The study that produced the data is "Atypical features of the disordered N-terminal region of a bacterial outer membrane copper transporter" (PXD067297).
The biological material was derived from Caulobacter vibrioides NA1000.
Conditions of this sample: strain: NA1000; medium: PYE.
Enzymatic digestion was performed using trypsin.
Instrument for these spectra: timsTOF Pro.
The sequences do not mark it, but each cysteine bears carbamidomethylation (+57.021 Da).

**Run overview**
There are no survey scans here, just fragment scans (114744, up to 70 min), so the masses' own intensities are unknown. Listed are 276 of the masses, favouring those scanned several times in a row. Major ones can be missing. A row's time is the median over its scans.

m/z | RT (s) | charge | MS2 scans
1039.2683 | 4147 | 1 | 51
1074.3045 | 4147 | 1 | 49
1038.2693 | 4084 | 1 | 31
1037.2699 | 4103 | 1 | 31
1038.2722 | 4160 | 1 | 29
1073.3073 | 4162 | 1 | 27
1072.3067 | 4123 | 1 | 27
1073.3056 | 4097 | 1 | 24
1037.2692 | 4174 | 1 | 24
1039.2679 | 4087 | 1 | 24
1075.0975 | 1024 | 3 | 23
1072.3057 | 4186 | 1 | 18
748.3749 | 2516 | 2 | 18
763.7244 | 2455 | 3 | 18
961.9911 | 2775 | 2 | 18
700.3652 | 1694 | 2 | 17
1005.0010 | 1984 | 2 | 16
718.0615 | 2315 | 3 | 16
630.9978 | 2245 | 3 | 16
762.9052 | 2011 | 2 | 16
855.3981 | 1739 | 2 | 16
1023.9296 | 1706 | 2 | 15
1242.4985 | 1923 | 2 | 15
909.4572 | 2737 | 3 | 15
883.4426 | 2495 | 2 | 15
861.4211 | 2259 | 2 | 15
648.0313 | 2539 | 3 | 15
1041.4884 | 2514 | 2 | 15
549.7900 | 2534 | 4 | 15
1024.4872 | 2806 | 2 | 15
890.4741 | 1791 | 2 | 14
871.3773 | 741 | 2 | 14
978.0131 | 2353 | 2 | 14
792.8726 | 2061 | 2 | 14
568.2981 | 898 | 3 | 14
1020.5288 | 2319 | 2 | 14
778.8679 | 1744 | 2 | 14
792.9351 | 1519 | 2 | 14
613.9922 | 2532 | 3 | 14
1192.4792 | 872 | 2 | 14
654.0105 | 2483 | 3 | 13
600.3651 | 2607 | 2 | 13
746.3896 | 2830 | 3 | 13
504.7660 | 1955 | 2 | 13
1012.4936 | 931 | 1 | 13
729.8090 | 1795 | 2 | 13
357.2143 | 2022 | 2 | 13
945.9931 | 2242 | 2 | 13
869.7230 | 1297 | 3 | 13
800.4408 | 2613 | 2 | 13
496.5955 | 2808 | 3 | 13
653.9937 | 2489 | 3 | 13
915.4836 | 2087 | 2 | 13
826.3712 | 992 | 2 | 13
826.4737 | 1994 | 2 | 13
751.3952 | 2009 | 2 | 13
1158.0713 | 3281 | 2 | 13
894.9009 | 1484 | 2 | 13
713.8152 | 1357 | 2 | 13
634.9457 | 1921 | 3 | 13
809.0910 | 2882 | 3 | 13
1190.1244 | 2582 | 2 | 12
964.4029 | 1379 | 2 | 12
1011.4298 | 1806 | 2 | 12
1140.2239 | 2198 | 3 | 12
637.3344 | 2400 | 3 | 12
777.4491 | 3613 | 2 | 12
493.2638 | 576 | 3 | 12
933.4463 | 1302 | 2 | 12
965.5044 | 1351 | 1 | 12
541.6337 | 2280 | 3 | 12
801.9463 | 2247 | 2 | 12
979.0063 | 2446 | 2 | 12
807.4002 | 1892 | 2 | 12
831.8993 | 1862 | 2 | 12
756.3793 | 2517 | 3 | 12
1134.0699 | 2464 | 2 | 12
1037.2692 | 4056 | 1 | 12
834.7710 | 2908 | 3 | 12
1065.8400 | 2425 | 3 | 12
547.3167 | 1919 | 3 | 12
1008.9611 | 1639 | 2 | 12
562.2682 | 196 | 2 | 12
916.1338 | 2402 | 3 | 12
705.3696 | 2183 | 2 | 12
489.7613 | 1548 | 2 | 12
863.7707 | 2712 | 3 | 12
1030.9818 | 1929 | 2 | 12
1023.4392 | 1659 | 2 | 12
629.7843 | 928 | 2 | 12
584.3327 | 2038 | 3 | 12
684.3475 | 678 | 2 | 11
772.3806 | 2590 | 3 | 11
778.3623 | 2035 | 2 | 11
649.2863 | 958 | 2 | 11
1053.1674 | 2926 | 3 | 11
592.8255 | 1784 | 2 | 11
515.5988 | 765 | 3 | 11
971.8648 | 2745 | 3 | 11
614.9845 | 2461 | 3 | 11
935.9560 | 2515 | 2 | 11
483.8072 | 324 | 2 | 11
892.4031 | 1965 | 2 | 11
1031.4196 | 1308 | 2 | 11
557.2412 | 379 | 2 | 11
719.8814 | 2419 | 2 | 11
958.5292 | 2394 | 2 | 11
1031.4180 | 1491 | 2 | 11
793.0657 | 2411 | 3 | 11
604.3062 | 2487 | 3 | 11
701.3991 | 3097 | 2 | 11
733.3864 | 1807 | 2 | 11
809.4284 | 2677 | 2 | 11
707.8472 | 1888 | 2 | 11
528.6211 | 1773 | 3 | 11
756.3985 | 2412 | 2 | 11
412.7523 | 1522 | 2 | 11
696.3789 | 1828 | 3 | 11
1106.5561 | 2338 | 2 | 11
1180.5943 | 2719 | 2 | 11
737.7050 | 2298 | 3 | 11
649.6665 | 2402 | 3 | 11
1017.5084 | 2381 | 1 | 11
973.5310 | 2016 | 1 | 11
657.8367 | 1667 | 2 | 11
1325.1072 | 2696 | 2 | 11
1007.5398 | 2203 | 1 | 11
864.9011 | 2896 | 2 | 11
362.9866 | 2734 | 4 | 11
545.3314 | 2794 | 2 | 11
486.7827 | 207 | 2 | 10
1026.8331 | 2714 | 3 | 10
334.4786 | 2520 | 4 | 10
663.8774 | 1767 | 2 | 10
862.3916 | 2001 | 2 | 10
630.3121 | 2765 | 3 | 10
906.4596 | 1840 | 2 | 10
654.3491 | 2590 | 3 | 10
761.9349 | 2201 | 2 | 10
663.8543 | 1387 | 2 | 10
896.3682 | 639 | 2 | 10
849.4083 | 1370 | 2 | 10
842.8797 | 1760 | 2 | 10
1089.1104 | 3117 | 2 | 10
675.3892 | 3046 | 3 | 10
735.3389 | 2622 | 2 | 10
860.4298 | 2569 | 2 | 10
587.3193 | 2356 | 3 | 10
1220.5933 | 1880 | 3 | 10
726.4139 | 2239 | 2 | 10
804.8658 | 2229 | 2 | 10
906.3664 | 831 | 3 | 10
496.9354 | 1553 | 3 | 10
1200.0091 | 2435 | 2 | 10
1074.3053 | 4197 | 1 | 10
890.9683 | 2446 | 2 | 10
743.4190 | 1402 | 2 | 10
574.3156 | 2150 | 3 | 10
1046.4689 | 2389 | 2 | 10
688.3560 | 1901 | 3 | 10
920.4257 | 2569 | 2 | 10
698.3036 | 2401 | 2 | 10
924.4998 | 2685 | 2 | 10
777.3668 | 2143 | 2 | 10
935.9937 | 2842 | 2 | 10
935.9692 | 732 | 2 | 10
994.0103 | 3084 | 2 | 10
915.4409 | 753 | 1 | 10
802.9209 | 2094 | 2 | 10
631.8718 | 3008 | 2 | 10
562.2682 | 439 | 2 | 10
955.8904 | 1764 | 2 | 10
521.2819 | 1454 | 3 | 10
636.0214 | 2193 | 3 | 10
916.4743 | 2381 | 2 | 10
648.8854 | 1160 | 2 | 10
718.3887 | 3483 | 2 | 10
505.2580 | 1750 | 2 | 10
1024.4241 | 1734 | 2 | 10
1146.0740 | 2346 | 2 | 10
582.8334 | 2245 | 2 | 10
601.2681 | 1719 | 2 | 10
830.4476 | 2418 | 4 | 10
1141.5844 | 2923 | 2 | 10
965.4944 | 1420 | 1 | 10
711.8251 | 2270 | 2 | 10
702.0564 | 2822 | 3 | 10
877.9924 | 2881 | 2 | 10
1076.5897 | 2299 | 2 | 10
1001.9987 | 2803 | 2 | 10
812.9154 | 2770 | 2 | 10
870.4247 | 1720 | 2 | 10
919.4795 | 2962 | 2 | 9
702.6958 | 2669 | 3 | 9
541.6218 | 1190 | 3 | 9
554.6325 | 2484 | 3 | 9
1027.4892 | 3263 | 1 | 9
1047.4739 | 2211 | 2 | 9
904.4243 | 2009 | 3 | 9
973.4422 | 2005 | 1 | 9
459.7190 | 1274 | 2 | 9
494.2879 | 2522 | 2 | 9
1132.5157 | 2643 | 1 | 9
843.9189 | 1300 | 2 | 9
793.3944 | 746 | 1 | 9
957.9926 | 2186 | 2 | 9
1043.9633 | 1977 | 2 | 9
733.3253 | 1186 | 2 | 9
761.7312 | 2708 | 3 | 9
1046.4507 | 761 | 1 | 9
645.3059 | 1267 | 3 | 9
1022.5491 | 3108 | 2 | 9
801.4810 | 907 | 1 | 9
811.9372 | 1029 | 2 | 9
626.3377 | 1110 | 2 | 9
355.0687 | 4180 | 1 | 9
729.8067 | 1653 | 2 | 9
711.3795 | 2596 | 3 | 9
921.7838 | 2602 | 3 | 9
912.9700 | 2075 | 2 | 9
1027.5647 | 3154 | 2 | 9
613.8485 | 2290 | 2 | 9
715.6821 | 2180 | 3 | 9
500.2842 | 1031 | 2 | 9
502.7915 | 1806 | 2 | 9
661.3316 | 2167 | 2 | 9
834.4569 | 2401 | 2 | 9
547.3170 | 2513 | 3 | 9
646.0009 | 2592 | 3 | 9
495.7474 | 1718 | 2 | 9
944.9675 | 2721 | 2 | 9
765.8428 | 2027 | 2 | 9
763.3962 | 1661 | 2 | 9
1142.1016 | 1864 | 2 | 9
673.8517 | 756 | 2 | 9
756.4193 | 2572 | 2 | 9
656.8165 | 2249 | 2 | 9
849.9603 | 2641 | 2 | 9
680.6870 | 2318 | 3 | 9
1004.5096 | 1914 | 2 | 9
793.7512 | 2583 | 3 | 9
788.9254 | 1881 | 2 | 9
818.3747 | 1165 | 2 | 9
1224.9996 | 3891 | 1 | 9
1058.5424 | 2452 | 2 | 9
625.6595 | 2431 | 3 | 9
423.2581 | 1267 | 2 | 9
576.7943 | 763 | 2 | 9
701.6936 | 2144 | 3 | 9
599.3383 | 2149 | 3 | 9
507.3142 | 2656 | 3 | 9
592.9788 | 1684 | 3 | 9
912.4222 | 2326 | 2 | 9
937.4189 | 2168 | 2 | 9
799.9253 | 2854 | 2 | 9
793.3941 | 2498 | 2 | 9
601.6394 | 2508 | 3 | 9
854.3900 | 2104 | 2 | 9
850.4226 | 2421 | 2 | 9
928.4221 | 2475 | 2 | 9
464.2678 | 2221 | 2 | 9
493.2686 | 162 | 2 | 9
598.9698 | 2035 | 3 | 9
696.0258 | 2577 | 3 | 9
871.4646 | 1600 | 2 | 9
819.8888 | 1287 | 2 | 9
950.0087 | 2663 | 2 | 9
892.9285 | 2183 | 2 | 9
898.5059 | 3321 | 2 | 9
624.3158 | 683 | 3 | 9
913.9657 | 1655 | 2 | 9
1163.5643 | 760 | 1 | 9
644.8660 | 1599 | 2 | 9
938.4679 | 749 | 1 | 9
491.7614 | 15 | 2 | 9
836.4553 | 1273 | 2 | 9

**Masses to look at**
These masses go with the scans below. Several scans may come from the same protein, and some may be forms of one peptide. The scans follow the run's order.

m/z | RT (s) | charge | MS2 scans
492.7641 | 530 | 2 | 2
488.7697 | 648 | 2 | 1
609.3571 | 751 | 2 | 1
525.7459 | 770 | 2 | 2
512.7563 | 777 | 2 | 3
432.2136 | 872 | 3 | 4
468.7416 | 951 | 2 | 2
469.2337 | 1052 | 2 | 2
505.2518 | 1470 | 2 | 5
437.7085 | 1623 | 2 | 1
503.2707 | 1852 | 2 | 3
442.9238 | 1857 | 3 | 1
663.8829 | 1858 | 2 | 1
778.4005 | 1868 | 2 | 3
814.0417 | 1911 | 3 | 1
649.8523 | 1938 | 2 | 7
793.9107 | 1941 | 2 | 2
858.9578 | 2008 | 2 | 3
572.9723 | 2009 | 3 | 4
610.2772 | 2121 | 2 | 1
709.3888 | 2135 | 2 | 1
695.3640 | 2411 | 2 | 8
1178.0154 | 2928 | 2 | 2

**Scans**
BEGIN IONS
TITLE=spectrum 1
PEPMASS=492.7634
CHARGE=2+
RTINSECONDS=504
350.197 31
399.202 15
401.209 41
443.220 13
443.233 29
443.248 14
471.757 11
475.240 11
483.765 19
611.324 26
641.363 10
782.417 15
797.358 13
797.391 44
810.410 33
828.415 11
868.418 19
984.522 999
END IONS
Explained peaks: 401.21 = y3 +PER, 350.20 = y6^2 +AAR, 443.23 = y8^2 +AD, 810.41 = b8, 611.32 = y5-NH3, 797.39 = y7-NH3, 399.20 = y7-NH3^2, 868.42 = y8-NH3, 782.42 = a8, 483.77 = prec-H2O^2, 984.52 = prec
First choice: VADAARPER (99%)
From: Repair PSII family protein (CCNA_03569, A0A0H3CDQ0)

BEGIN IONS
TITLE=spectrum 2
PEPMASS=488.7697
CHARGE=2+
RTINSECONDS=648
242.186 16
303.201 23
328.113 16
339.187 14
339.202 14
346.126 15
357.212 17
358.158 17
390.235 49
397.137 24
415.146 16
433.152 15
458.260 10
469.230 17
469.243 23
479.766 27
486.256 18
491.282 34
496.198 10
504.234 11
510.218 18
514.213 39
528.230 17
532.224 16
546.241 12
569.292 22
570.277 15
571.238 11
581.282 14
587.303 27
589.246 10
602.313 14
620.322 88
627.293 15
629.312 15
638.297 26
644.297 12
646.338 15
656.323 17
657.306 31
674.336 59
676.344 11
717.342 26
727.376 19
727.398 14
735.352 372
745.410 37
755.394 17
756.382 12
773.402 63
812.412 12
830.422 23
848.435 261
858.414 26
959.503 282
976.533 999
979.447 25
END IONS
Explained peaks: 303.20 = y3 +VGK, 390.24 = y4 +S, 491.28 = y5 +T, 620.32 = y6 +E, 735.35 = y7 +D, 848.44 = y8 +L, 242.19 = b2 +KL, 357.21 = b3 +D, 486.26 = b4 +E, 587.30 = b5 +T, 674.34 = b6 +S, 773.40 = b7 +V, 830.42 = b8 +G, 602.31 = y6-H2O, 717.34 = y7-H2O, 339.20 = b3-H2O, 469.23 = b4-NH3, 569.29 = b5-H2O, 570.28 = b5-NH3, 656.32 = b6-H2O, 657.31 = b6-NH3, 755.39 = b7-H2O, 756.38 = b7-NH3, 812.41 = b8-H2O, 458.26 = a4, 646.34 = a6, 745.41 = a7, 479.77 = prec-H2O^2, 976.53 = prec, 328.11 = int(DET-H2O), 346.13 = int(DET), 358.16 = int(LDE)
First choice: KLDETSVGK (99%)
From: Uncharacterized protein (CCNA_03557, A0A0H3CBW5)

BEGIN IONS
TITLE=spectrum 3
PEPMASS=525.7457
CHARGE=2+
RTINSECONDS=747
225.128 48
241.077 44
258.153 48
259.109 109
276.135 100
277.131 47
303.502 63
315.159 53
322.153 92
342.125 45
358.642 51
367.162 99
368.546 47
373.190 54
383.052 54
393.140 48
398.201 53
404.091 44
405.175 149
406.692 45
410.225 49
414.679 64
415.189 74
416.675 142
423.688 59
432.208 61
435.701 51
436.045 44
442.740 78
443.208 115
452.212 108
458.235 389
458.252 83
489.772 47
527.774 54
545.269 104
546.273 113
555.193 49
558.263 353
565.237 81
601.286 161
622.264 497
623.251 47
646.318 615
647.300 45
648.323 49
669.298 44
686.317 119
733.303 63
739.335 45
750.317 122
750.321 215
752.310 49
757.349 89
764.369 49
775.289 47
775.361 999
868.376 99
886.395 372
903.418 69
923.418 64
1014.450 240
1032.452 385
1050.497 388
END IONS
Explained peaks: 458.24 = y4, 545.27 = y5 +S, 646.32 = y6 +T, 775.36 = y7 +E, 903.42 = y8 +Q, 452.21 = y8^2, 276.14 = b2 +FQ, 405.18 = b3 +E, 757.35 = y7-H2O, 886.40 = y8-NH3, 443.21 = y8-H2O^2, 259.11 = b2-NH3
First choice: FQETSPEGR (99%)
From: Signal peptidase I (CCNA_01629, A0A0H3C8K1)

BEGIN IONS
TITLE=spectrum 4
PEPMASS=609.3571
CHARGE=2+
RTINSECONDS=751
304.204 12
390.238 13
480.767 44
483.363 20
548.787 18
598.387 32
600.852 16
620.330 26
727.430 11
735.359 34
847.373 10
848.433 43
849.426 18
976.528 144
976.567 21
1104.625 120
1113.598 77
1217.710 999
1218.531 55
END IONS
Compared with scan 2, this peptide measures about 241.17 Da heavier. The peaks in common include scan 2's y4, y6, y7 and y8. Moved by the same mass: that scan's b2 to 483.36 (b4 here), b3 to 598.39 (b5 here), b4 to 727.43 (b6 here).
Explained peaks: 390.24 = y4, 620.33 = y6 +ET, 735.36 = y7 +D, 848.43 = y8 +L, 976.53 = y9 +K, 1104.63 = y10 +K, 483.36 = b4, 598.39 = b5 +D, 727.43 = b6 +E, 600.85 = prec-NH3^2, 1217.71 = prec
First choice: LKKLDETSVGK (99%)
From: Uncharacterized protein (CCNA_03557, A0A0H3CBW5)

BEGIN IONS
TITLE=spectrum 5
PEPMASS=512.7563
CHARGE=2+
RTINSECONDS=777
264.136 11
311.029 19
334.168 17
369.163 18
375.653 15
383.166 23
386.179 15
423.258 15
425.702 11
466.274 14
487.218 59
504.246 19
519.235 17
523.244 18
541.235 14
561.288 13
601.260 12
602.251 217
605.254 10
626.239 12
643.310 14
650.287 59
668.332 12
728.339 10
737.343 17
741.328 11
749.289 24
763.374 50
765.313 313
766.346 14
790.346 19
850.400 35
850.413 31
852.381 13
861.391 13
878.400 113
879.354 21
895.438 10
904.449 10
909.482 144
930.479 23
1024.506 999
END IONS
Explained peaks: 423.26 = y3 +YIK, 909.48 = y7, 386.18 = b3 +DNR, 487.22 = b4 +T, 602.25 = b5 +D, 765.31 = b6 +Y, 383.17 = b6^2, 878.40 = b7 +I, 850.40 = a7, 504.25 = prec-NH3^2, 1024.51 = prec
First choice: DNRTDYIK (99%)
From: Signal peptidase I (CCNA_01629, A0A0H3C8K1)

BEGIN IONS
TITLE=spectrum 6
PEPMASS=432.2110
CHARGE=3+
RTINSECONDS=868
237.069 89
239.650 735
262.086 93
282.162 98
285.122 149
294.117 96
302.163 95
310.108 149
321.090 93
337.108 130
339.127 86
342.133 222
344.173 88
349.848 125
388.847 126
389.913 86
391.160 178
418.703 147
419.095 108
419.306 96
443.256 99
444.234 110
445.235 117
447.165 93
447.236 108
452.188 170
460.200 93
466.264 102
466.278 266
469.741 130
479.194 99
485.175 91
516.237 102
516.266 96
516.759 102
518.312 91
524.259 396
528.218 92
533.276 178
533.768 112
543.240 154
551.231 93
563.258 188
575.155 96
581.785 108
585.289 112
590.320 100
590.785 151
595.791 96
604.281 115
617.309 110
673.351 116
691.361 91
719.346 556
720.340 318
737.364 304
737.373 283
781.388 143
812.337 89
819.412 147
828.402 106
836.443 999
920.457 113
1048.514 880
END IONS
Explained peaks: 239.65 = y3^2 +FRR, 737.37 = y6 +GSD, 836.44 = y7 +V, 533.28 = y9^2 +QT, 590.79 = y10^2 +D, 720.34 = y6-NH3, 819.41 = y7-NH3, 920.46 = y8-NH3, 1048.51 = y9-NH3, 581.79 = y10-H2O^2
First choice: NDQTVGSDFRR (98%)
From: Uncharacterized protein (CCNA_03557, A0A0H3CBW5)

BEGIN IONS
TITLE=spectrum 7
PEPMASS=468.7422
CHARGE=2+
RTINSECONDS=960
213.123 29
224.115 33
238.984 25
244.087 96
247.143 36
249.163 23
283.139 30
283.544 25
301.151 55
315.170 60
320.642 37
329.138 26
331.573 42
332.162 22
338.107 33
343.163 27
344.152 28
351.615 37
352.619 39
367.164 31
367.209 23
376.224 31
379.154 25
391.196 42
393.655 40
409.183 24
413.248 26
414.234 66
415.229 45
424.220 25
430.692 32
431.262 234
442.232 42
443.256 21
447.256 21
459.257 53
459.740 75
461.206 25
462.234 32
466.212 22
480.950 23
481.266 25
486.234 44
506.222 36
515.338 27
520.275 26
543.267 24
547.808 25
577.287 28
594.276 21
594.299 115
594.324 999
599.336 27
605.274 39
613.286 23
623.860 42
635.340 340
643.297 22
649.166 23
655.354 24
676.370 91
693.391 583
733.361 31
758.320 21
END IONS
Explained peaks: 431.26 = y4, 594.32 = y5 +Y, 693.39 = y6 +V, 343.16 = b4, 506.22 = b5 +Y, 733.36 = b7 +IN, 301.15 = y3-NH3, 413.25 = y4-H2O, 414.23 = y4-NH3, 577.29 = y5-NH3, 676.37 = y6-NH3, 459.74 = prec-H2O^2, 376.22 = int(VYI), 391.20 = int(YIN)
First choice: GGEVYINGK (98%)
From: Signal peptidase I (CCNA_01629, A0A0H3C8K1)

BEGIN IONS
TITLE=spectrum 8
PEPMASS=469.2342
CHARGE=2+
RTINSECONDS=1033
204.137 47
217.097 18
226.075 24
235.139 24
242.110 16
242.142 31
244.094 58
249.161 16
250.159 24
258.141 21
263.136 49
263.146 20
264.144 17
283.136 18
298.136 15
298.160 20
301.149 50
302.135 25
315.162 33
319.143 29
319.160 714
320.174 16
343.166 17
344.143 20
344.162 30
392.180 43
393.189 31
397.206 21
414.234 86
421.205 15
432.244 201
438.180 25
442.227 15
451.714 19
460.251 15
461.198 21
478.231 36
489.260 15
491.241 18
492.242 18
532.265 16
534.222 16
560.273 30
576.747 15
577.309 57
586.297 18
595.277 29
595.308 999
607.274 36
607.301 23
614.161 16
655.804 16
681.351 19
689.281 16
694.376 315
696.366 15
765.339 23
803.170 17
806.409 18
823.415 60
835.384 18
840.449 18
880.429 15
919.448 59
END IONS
Against scan 7, this peptide measures about 0.98 Da heavier. The peaks in common include scan 7's b4. Shifted by that mass: that scan's y4 to 432.24, y5 to 595.31, y6 to 694.38.
Explained peaks: 204.14 = y2 +GK, 319.16 = y3 +N[Deamidated], 432.24 = y4 +I, 595.31 = y5 +Y, 298.16 = y5^2, 694.38 = y6 +V, 823.42 = y7 +E, 880.43 = y8 +G, 244.09 = b3 +GGE, 343.17 = b4 +V, 301.15 = y3-H2O, 302.14 = y3-NH3, 414.23 = y4-H2O, 806.41 = y7-NH3, 263.14 = int(VY), 392.18 = int(EVY)
First choice: GGEVYIN[Deamidated]GK (99%)
From: Signal peptidase I (CCNA_01629, A0A0H3C8K1)

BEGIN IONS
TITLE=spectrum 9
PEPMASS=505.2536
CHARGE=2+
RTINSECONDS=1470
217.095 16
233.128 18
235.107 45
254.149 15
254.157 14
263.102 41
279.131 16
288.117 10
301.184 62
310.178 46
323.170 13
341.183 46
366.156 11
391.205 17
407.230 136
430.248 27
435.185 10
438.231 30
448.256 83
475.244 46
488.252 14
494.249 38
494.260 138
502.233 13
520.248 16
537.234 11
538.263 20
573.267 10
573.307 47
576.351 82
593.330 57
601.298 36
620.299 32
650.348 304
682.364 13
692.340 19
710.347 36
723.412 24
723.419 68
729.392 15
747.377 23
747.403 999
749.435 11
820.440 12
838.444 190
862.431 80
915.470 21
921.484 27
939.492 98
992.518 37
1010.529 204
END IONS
Explained peaks: 310.18 = y2 +YK, 407.23 = y3 +P, 494.26 = y4 +S, 593.33 = y5 +V, 650.35 = y6 +G, 747.40 = y7 +P, 862.43 = y8 +D, 263.10 = b2 +FD, 729.39 = y7-H2O, 235.11 = a2, 254.15 = int(PGV), 341.18 = int(PGVS), 601.30 = int(PGVSPY)
First choice: FDPGVSPYK (99%)
From: Signal peptidase I (CCNA_01629, A0A0H3C8K1)
Likely co-fragmented peptide: ATDFKFPGK/2 at m/z 505.77, with 288.12 = b3, 301.18 = y3, 435.19 = b4, 448.26 = y4, 576.35 = y5, 710.35 = b6, 723.42 = y6, 838.44 = y7, 939.49 = y8

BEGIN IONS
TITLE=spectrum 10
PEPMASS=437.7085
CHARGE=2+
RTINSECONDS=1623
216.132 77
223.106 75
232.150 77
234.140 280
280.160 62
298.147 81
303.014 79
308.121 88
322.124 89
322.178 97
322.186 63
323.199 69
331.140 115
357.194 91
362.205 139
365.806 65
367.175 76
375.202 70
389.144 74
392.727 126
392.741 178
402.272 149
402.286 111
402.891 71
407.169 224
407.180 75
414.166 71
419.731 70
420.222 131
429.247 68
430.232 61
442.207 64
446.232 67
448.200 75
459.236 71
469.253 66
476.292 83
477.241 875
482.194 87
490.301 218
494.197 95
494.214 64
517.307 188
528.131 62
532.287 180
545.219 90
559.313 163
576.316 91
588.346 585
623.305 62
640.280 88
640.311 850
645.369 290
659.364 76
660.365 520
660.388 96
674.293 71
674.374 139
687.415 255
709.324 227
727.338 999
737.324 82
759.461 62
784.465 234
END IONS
Explained peaks: 234.14 = y2 +SK, 420.22 = y3 +W, 477.24 = y4 +G, 640.31 = y5 +Y, 727.34 = y6 +S, 216.13 = y2-H2O, 459.24 = y4-H2O, 709.32 = y6-H2O, 308.12 = int(SYG), 331.14 = int(GWS), 407.17 = int(YGW), 494.20 = int(SYGW)
First choice: FSYGWSK (99%)
From: Signal peptidase I (CCNA_01629, A0A0H3C8K1)

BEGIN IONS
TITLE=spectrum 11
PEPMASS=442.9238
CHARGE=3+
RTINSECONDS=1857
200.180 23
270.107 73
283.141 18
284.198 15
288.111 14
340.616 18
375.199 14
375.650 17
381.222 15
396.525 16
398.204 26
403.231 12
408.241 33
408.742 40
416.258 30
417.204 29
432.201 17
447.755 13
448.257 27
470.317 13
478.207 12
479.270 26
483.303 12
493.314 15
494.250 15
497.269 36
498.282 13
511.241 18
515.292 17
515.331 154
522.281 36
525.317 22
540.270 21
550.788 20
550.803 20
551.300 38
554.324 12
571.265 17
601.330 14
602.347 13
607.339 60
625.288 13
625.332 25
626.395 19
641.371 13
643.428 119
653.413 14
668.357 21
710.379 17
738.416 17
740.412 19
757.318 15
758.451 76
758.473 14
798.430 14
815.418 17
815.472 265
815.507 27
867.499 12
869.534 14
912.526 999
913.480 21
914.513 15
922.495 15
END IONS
Explained peaks: 416.26 = y3 +QIR, 515.33 = y4 +V, 643.43 = y5 +K, 758.45 = y6 +D, 815.47 = y7 +G, 408.24 = y7^2, 912.53 = y8 +P, 522.28 = y9^2 +M, 550.80 = y10^2 +G, 607.34 = y11^2 +I, 284.20 = b3 +LIG, 626.40 = y5-NH3, 447.76 = y8-H2O^2, 448.26 = y8-NH3^2, 551.30 = b6-H2O, 398.20 = b8-NH3^2, 270.11 = int(PGD), 497.27 = int(PGDKV), 625.33 = int(PGDKVQ)
First choice: LIGMPGDKVQIR (99%)
From: Signal peptidase I (CCNA_01629, A0A0H3C8K1)

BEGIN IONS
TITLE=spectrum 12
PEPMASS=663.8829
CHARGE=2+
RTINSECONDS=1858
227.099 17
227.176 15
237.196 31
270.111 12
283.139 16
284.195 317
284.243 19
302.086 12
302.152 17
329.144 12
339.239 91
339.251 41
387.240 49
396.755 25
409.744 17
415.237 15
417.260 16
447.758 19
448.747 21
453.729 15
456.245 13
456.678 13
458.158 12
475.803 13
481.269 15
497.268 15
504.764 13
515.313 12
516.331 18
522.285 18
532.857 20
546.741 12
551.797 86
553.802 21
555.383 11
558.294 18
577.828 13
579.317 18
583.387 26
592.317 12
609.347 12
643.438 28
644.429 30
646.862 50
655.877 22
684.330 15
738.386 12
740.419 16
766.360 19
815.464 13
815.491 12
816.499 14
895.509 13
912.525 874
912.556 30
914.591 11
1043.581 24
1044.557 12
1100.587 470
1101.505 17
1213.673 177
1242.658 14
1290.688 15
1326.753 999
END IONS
Same neutral mass as scan 11, in a different charge state and at about the same time. Shared peaks include scan 11's b3, y7, y8 and y9^2.
Explained peaks: 815.46 = y7, 912.53 = y8 +P, 1043.58 = y9 +M, 522.29 = y9^2, 1100.59 = y10 +G, 1213.67 = y11 +I, 227.18 = b2 +LI, 284.20 = b3 +G, 415.24 = b4 +M, 684.33 = b7 +PGD, 895.51 = y8-NH3, 447.76 = y8-H2O^2, 387.24 = a4, 1326.75 = prec, 302.15 = int(IGM), 497.27 = int(PGDKV)
First choice: LIGMPGDKVQIR (99%)
From: Signal peptidase I (CCNA_01629, A0A0H3C8K1)

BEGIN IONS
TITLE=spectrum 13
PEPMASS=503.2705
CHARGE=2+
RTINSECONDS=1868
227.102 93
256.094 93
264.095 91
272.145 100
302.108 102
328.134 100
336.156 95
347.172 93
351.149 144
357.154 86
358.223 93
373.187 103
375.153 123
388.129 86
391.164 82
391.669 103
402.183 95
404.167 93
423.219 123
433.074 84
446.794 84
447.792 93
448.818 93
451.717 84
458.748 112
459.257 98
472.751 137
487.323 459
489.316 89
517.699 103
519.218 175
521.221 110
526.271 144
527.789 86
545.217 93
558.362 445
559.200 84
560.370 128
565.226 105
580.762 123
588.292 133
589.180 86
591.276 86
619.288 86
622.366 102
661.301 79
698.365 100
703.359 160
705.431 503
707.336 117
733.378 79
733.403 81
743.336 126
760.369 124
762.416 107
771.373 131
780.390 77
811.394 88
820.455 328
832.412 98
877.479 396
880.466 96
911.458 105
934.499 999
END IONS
Explained peaks: 487.32 = y4, 558.36 = y5 +A, 705.43 = y6 +F, 820.46 = y7 +D, 877.48 = y8 +G, 934.50 = y9 +G, 519.22 = b6, 760.37 = b8 +QL, 458.75 = y9-H2O^2, 743.34 = b8-NH3, 347.17 = int(FAQ), 391.16 = int(GDFA)
First choice: AGGDFAQLVK (99%)
From: Uncharacterized protein (CCNA_03557, A0A0H3CBW5)

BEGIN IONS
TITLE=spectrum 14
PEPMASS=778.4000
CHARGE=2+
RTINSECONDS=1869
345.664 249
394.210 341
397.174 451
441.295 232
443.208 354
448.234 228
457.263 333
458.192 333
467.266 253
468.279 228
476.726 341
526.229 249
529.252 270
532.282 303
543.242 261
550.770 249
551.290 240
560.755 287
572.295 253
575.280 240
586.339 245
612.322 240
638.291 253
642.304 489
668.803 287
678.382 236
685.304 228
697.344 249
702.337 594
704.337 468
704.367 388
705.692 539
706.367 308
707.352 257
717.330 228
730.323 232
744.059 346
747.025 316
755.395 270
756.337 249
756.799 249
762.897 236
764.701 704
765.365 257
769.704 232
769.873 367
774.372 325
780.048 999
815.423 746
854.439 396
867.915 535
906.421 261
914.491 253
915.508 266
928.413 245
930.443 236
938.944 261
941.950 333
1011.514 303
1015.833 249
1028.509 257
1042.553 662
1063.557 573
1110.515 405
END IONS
Explained peaks: 702.34 = y6, 815.42 = y7 +L, 914.49 = y8 +V, 1042.55 = y9 +Q, 443.21 = b4, 642.30 = b6 +AQ, 685.30 = y6-NH3
First choice: VVDEAQVLSPDVER (90%)
From: Repair PSII family protein (CCNA_03569, A0A0H3CDQ0)

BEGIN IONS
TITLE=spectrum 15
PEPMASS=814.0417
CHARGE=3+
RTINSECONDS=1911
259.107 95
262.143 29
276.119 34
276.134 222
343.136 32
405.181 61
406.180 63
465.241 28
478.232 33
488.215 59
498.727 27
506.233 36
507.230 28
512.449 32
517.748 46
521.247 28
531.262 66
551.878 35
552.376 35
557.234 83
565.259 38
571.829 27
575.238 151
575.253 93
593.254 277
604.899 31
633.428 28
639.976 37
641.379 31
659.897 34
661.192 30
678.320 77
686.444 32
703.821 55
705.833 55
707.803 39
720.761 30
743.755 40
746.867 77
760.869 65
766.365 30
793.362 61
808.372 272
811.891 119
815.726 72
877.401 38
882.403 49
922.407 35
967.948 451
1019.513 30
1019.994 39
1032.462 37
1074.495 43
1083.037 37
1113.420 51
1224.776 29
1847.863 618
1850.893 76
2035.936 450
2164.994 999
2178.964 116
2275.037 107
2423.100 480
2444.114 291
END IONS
Compared with scan 3, the neutral mass is about 1389.63 Da heavier. Shared peaks include scan 3's b2 and b3. Shifted by that mass: scan 3's y4 to 1847.86 (y16 here), y6 to 2035.94 (y18 here), y7 to 2164.99 (y19 here).
Explained peaks: 531.26 = y5, 678.32 = y6 +F, 793.36 = y7 +D, 517.75 = y9^2 +IQ, 1847.86 = y16, 967.95 = y17^2 +S, 2035.94 = y18 +T, 2164.99 = y19 +E, 276.13 = b2 +FQ, 405.18 = b3 +E, 506.23 = b4 +T, 593.25 = b5 +S, 1032.46 = b9, 565.26 = b10^2 +P, 703.82 = b12^2 +YN, 2178.96 = b19, 1074.50 = y19-NH3^2, 2275.04 = y20-H2O, 259.11 = b2-NH3, 488.22 = b4-H2O, 575.25 = b5-H2O, 478.23 = a4, 808.37 = prec-NH3^3
First choice: FQETSPEGRPYNIQDFGPDSR (99%)
From: Signal peptidase I (CCNA_01629, A0A0H3C8K1)

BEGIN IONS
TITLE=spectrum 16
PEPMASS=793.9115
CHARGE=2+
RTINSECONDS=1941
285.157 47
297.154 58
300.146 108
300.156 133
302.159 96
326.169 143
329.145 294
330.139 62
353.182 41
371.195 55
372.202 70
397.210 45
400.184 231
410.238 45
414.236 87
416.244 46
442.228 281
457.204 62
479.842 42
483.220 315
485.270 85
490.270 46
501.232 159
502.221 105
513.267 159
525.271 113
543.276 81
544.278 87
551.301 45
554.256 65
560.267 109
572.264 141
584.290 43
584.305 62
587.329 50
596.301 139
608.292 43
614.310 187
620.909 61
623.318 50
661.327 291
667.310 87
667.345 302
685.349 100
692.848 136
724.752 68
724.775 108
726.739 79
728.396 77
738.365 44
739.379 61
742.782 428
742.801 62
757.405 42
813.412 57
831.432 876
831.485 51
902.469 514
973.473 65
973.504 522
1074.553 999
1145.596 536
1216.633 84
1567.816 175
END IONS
Explained peaks: 661.33 = y6, 831.43 = y8 +GL, 902.47 = y9 +A, 973.50 = y10 +A, 1074.55 = y11 +T, 1145.60 = y12 +A, 1216.63 = y13 +A, 300.16 = b3 +AID, 371.20 = b4 +A, 442.23 = b5 +A, 513.27 = b6 +A, 614.31 = b7 +T, 685.35 = b8 +A, 813.41 = b10 +AG, 692.85 = y15-H2O^2, 353.18 = b4-H2O, 596.30 = b7-H2O, 667.35 = b8-H2O, 414.24 = a5, 485.27 = a6, 329.15 = int(DAAA)
First choice: AIDAAATAAGLTAEANR (99%)
From: Alkyl hydroperoxide reductase AhpD (ahpD, B8GVX4)

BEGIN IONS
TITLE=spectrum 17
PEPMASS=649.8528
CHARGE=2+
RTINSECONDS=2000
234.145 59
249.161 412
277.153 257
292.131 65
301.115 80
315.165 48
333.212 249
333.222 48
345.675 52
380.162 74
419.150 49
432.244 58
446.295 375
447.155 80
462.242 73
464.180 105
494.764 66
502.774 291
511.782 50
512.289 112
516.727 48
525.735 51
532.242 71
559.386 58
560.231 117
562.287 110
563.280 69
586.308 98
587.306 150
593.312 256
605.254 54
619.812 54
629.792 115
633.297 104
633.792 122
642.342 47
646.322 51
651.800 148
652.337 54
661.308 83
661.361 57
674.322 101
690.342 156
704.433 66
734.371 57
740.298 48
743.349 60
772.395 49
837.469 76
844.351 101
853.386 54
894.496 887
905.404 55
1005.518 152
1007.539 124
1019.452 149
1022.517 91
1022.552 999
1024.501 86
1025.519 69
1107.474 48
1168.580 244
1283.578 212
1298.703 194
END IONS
Explained peaks: 234.15 = y2 +SK, 333.21 = y3 +V, 446.30 = y4 +I, 559.39 = y5 +I, 837.47 = y7 +DY, 894.50 = y8 +G, 1022.55 = y9 +Q, 511.78 = y9^2, 593.31 = y10^2 +Y, 277.15 = b2 +LY, 462.24 = b4 +QG, 704.43 = y6-H2O, 1005.52 = y9-NH3, 502.77 = y9-H2O^2, 1168.58 = y10-NH3, 560.23 = b5-NH3, 249.16 = a2, 1298.70 = prec, 292.13 = int(YQ), 301.12 = int(QGD), 464.18 = int(YQGD)
First choice: LYQGDYIIVSK (99%)
From: Signal peptidase I (CCNA_01629, A0A0H3C8K1)

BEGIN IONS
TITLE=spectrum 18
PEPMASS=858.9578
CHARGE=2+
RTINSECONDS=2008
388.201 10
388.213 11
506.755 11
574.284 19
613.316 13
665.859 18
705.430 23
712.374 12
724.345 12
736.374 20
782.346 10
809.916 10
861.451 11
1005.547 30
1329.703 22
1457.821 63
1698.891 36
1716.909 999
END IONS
Explained peaks: 705.43 = y6, 1005.55 = y10, 1329.70 = y13 +PQV, 1457.82 = y14 +K, 388.20 = b3 +VCK, 613.32 = b5 +PQ, 712.37 = b6 +V, 506.76 = b10^2, 736.37 = b14^2, 1716.91 = prec
First choice: VCKPQVAGGDFAQLVK (90%)
From: Uncharacterized protein (CCNA_03557, A0A0H3CBW5)

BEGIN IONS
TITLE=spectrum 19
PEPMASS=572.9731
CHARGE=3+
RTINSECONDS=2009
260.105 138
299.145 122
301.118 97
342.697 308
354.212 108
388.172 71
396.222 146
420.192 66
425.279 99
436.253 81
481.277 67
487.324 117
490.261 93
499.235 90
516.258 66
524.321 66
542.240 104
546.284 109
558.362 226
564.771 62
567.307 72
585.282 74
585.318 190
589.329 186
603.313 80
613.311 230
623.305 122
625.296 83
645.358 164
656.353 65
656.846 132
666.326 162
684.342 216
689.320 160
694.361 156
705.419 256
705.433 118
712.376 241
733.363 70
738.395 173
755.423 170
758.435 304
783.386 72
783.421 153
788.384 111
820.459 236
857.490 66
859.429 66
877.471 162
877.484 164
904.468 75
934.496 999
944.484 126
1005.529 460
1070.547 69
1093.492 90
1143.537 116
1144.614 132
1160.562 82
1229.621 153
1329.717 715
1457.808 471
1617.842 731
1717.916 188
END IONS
Same neutral mass as scan 18, in a different charge state and at about the same time. The peaks in common include that scan's b5, b6, y6, y10, y13 and y14.
Explained peaks: 487.32 = y4, 558.36 = y5 +A, 705.43 = y6 +F, 820.46 = y7 +D, 877.48 = y8 +G, 934.50 = y9 +G, 1005.53 = y10 +A, 1329.72 = y13 +PQV, 1457.81 = y14 +K, 1617.84 = y15 +C, 260.11 = b2 +VC, 613.31 = b5 +KPQ, 712.38 = b6 +V, 783.42 = b7 +A, 656.35 = y13-H2O^2, 656.85 = y13-NH3^2, 694.36 = b6-H2O, 585.32 = a5, 755.42 = a7, 567.31 = prec-NH3^3, 354.21 = int(KPQ), 396.22 = int(PQVA)
First choice: VCKPQVAGGDFAQLVK (99%)
From: Uncharacterized protein (CCNA_03557, A0A0H3CBW5)

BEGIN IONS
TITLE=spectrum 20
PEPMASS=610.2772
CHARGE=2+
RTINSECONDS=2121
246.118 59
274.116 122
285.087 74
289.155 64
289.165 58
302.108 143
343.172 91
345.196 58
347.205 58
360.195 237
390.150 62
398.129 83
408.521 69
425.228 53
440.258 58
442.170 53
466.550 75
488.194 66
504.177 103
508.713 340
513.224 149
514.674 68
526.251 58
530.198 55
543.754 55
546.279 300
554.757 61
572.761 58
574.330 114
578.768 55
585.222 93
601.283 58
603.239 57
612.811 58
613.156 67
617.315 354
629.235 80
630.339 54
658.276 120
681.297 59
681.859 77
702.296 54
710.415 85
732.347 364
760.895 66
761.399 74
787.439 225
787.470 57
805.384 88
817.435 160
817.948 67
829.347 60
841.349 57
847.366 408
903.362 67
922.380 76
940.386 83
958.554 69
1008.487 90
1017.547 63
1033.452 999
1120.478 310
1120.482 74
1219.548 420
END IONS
Explained peaks: 289.17 = y3 +GGR, 360.20 = y4 +A, 546.28 = y5 +W, 617.32 = y6 +A, 732.35 = y7 +D, 847.37 = y8 +D, 1033.45 = y9 +W, 1120.48 = y10 +S, 603.24 = b5, 343.17 = y4-NH3, 829.35 = y8-H2O, 508.71 = y9-NH3^2, 585.22 = b5-H2O, 345.20 = a3, 601.28 = prec-H2O^2, 1219.55 = prec, 274.12 = int(SW), 504.18 = int(SWDD)
First choice: VSWDDAWAGGR (99%)
From: Uncharacterized protein (CCNA_03557, A0A0H3CBW5)

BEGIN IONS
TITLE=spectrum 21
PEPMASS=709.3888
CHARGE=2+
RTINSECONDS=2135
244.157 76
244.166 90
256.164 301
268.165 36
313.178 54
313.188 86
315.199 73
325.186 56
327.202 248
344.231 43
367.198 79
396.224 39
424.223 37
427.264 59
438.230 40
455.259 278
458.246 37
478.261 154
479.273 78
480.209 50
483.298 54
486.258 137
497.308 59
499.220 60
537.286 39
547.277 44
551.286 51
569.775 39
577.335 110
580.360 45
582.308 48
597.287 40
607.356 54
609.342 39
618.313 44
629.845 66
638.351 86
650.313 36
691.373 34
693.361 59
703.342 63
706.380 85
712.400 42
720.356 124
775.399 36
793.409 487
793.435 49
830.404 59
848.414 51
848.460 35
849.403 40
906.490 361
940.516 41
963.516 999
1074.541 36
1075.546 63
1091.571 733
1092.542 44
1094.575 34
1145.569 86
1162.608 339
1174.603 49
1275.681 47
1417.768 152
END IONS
Explained peaks: 244.17 = y2 +PK, 315.20 = y3 +A, 478.26 = y4 +Y, 577.34 = y5 +V, 706.38 = y6 +E, 793.41 = y7 +S, 906.49 = y8 +L, 963.52 = y9 +G, 1091.57 = y10 +Q, 1162.61 = y11 +A, 1275.68 = y12 +L, 638.35 = y12^2, 256.16 = b3 +AAL, 327.20 = b4 +A, 455.26 = b5 +Q, 712.40 = b8 +GLS, 940.52 = b10 +EV, 1174.60 = b12 +YA, 775.40 = y7-H2O, 1074.54 = y10-NH3, 537.29 = y10-H2O^2, 1145.57 = y11-NH3, 629.85 = y12-NH3^2, 438.23 = b5-NH3, 607.36 = b7-H2O, 427.26 = a5, 1417.77 = prec, 313.19 = int(LAQ)
First choice: AALAQGLSEVYAPK (99%)
From: CpxP-related protein (CCNA_02835, A0A0H3CD80)

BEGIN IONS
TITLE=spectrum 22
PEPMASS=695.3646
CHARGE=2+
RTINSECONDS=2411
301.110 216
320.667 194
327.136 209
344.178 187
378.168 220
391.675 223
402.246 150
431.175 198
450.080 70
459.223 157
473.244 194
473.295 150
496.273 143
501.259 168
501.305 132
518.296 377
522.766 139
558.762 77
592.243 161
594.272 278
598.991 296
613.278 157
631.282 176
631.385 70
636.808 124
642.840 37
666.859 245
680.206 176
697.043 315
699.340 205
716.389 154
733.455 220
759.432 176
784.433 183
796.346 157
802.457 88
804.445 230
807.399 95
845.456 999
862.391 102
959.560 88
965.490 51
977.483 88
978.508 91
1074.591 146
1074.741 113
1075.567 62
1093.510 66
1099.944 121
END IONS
Explained peaks: 518.30 = y4, 959.56 = y8, 1074.59 = y9 +D, 431.18 = b4, 501.26 = y4-NH3
First choice: DLSDKLEALETR (45%)
From: a variant or close relative of Repair PSII family protein (CCNA_03569, A0A0H3CDQ0), if the peptide is right

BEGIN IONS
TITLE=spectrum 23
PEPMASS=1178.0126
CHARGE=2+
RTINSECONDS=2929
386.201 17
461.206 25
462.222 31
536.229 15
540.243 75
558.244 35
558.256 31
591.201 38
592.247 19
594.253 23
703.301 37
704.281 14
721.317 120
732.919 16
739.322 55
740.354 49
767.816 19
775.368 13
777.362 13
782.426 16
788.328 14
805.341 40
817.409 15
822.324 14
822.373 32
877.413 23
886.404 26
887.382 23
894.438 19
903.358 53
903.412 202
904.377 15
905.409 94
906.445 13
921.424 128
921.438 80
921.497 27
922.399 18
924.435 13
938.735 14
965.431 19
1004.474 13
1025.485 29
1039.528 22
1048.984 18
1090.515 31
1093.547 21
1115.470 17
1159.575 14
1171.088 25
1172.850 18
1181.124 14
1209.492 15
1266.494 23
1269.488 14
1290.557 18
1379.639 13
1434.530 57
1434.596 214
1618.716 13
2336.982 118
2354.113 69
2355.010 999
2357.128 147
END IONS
Explained peaks: 461.21 = y4, 592.25 = y5 +M, 739.32 = y6 +F, 886.40 = y7 +F, 1209.49 = y9 +CY, 1266.49 = y10 +G, 1434.60 = y12 +PA, 558.26 = b6, 721.32 = b7 +Y, 822.37 = b8 +T, 921.44 = b9 +V, 540.24 = b6-H2O, 703.30 = b7-H2O, 704.28 = b7-NH3, 805.34 = b8-NH3, 903.41 = b9-H2O
First choice: GDNTGIYTVPAGCYFFMGDNR (99%)
From: Signal peptidase I (CCNA_01629, A0A0H3C8K1)

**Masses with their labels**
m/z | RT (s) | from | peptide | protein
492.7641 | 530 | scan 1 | VADAARPER | Repair PSII family protein (A0A0H3CDQ0)
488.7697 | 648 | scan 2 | KLDETSVGK | Uncharacterized protein (A0A0H3CBW5)
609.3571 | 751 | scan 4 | LKKLDETSVGK | Uncharacterized protein (A0A0H3CBW5)
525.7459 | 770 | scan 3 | FQETSPEGR | Signal peptidase I (A0A0H3C8K1)
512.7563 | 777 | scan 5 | DNRTDYIK | Signal peptidase I (A0A0H3C8K1)
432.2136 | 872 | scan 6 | NDQTVGSDFRR | Uncharacterized protein (A0A0H3CBW5)
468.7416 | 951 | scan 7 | GGEVYINGK | Signal peptidase I (A0A0H3C8K1)
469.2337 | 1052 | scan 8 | GGEVYIN[Deamidated]GK | Signal peptidase I (A0A0H3C8K1)
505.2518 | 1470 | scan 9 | FDPGVSPYK | Signal peptidase I (A0A0H3C8K1)
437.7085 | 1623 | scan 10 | FSYGWSK | Signal peptidase I (A0A0H3C8K1)
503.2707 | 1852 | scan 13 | AGGDFAQLVK | Uncharacterized protein (A0A0H3CBW5)
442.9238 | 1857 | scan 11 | LIGMPGDKVQIR | Signal peptidase I (A0A0H3C8K1)
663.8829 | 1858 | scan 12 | LIGMPGDKVQIR | Signal peptidase I (A0A0H3C8K1)
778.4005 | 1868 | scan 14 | VVDEAQVLSPDVER | Repair PSII family protein (A0A0H3CDQ0)
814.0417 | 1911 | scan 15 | FQETSPEGRPYNIQDFGPDSR | Signal peptidase I (A0A0H3C8K1)
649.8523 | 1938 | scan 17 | LYQGDYIIVSK | Signal peptidase I (A0A0H3C8K1)
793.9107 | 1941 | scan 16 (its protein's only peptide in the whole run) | AIDAAATAAGLTAEANR | ahpD (rests on one peptide)
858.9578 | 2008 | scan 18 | VCKPQVAGGDFAQLVK | Uncharacterized protein (A0A0H3CBW5)
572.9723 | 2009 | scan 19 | VCKPQVAGGDFAQLVK | Uncharacterized protein (A0A0H3CBW5)
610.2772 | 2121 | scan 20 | VSWDDAWAGGR | Uncharacterized protein (A0A0H3CBW5)
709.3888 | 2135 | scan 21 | AALAQGLSEVYAPK | CpxP-related protein (A0A0H3CD80)
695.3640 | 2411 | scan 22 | DLSDKLEALETR (only a guess) | a variant or close relative of Repair PSII family protein (A0A0H3CDQ0), if the peptide is right
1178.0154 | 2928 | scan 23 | GDNTGIYTVPAGCYFFMGDNR | Signal peptidase I (A0A0H3C8K1)

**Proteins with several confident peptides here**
- Scans 1 and 14: 2 peptides of Repair PSII family protein (CCNA_03569, A0A0H3CDQ0). These scans cover residues 84-97 and 220-228 of its 306 residues. Scan 22 may belong here too.
- Scans 2, 4, 6, 13, 18, 19 and 20: 6 peptides of Uncharacterized protein (CCNA_03557, A0A0H3CBW5). These scans cover residues 101-116, 186-196, 199-209 and 217-227 of its 241 residues.
- Scans 3, 5, 7, 8, 9, 10, 11, 12, 15, 17 and 23: 9 peptides of Signal peptidase I (CCNA_01629, A0A0H3C8K1). These scans cover residues 56-73, 105-112, 114-134, 159-200 and 208-216 of its 281 residues.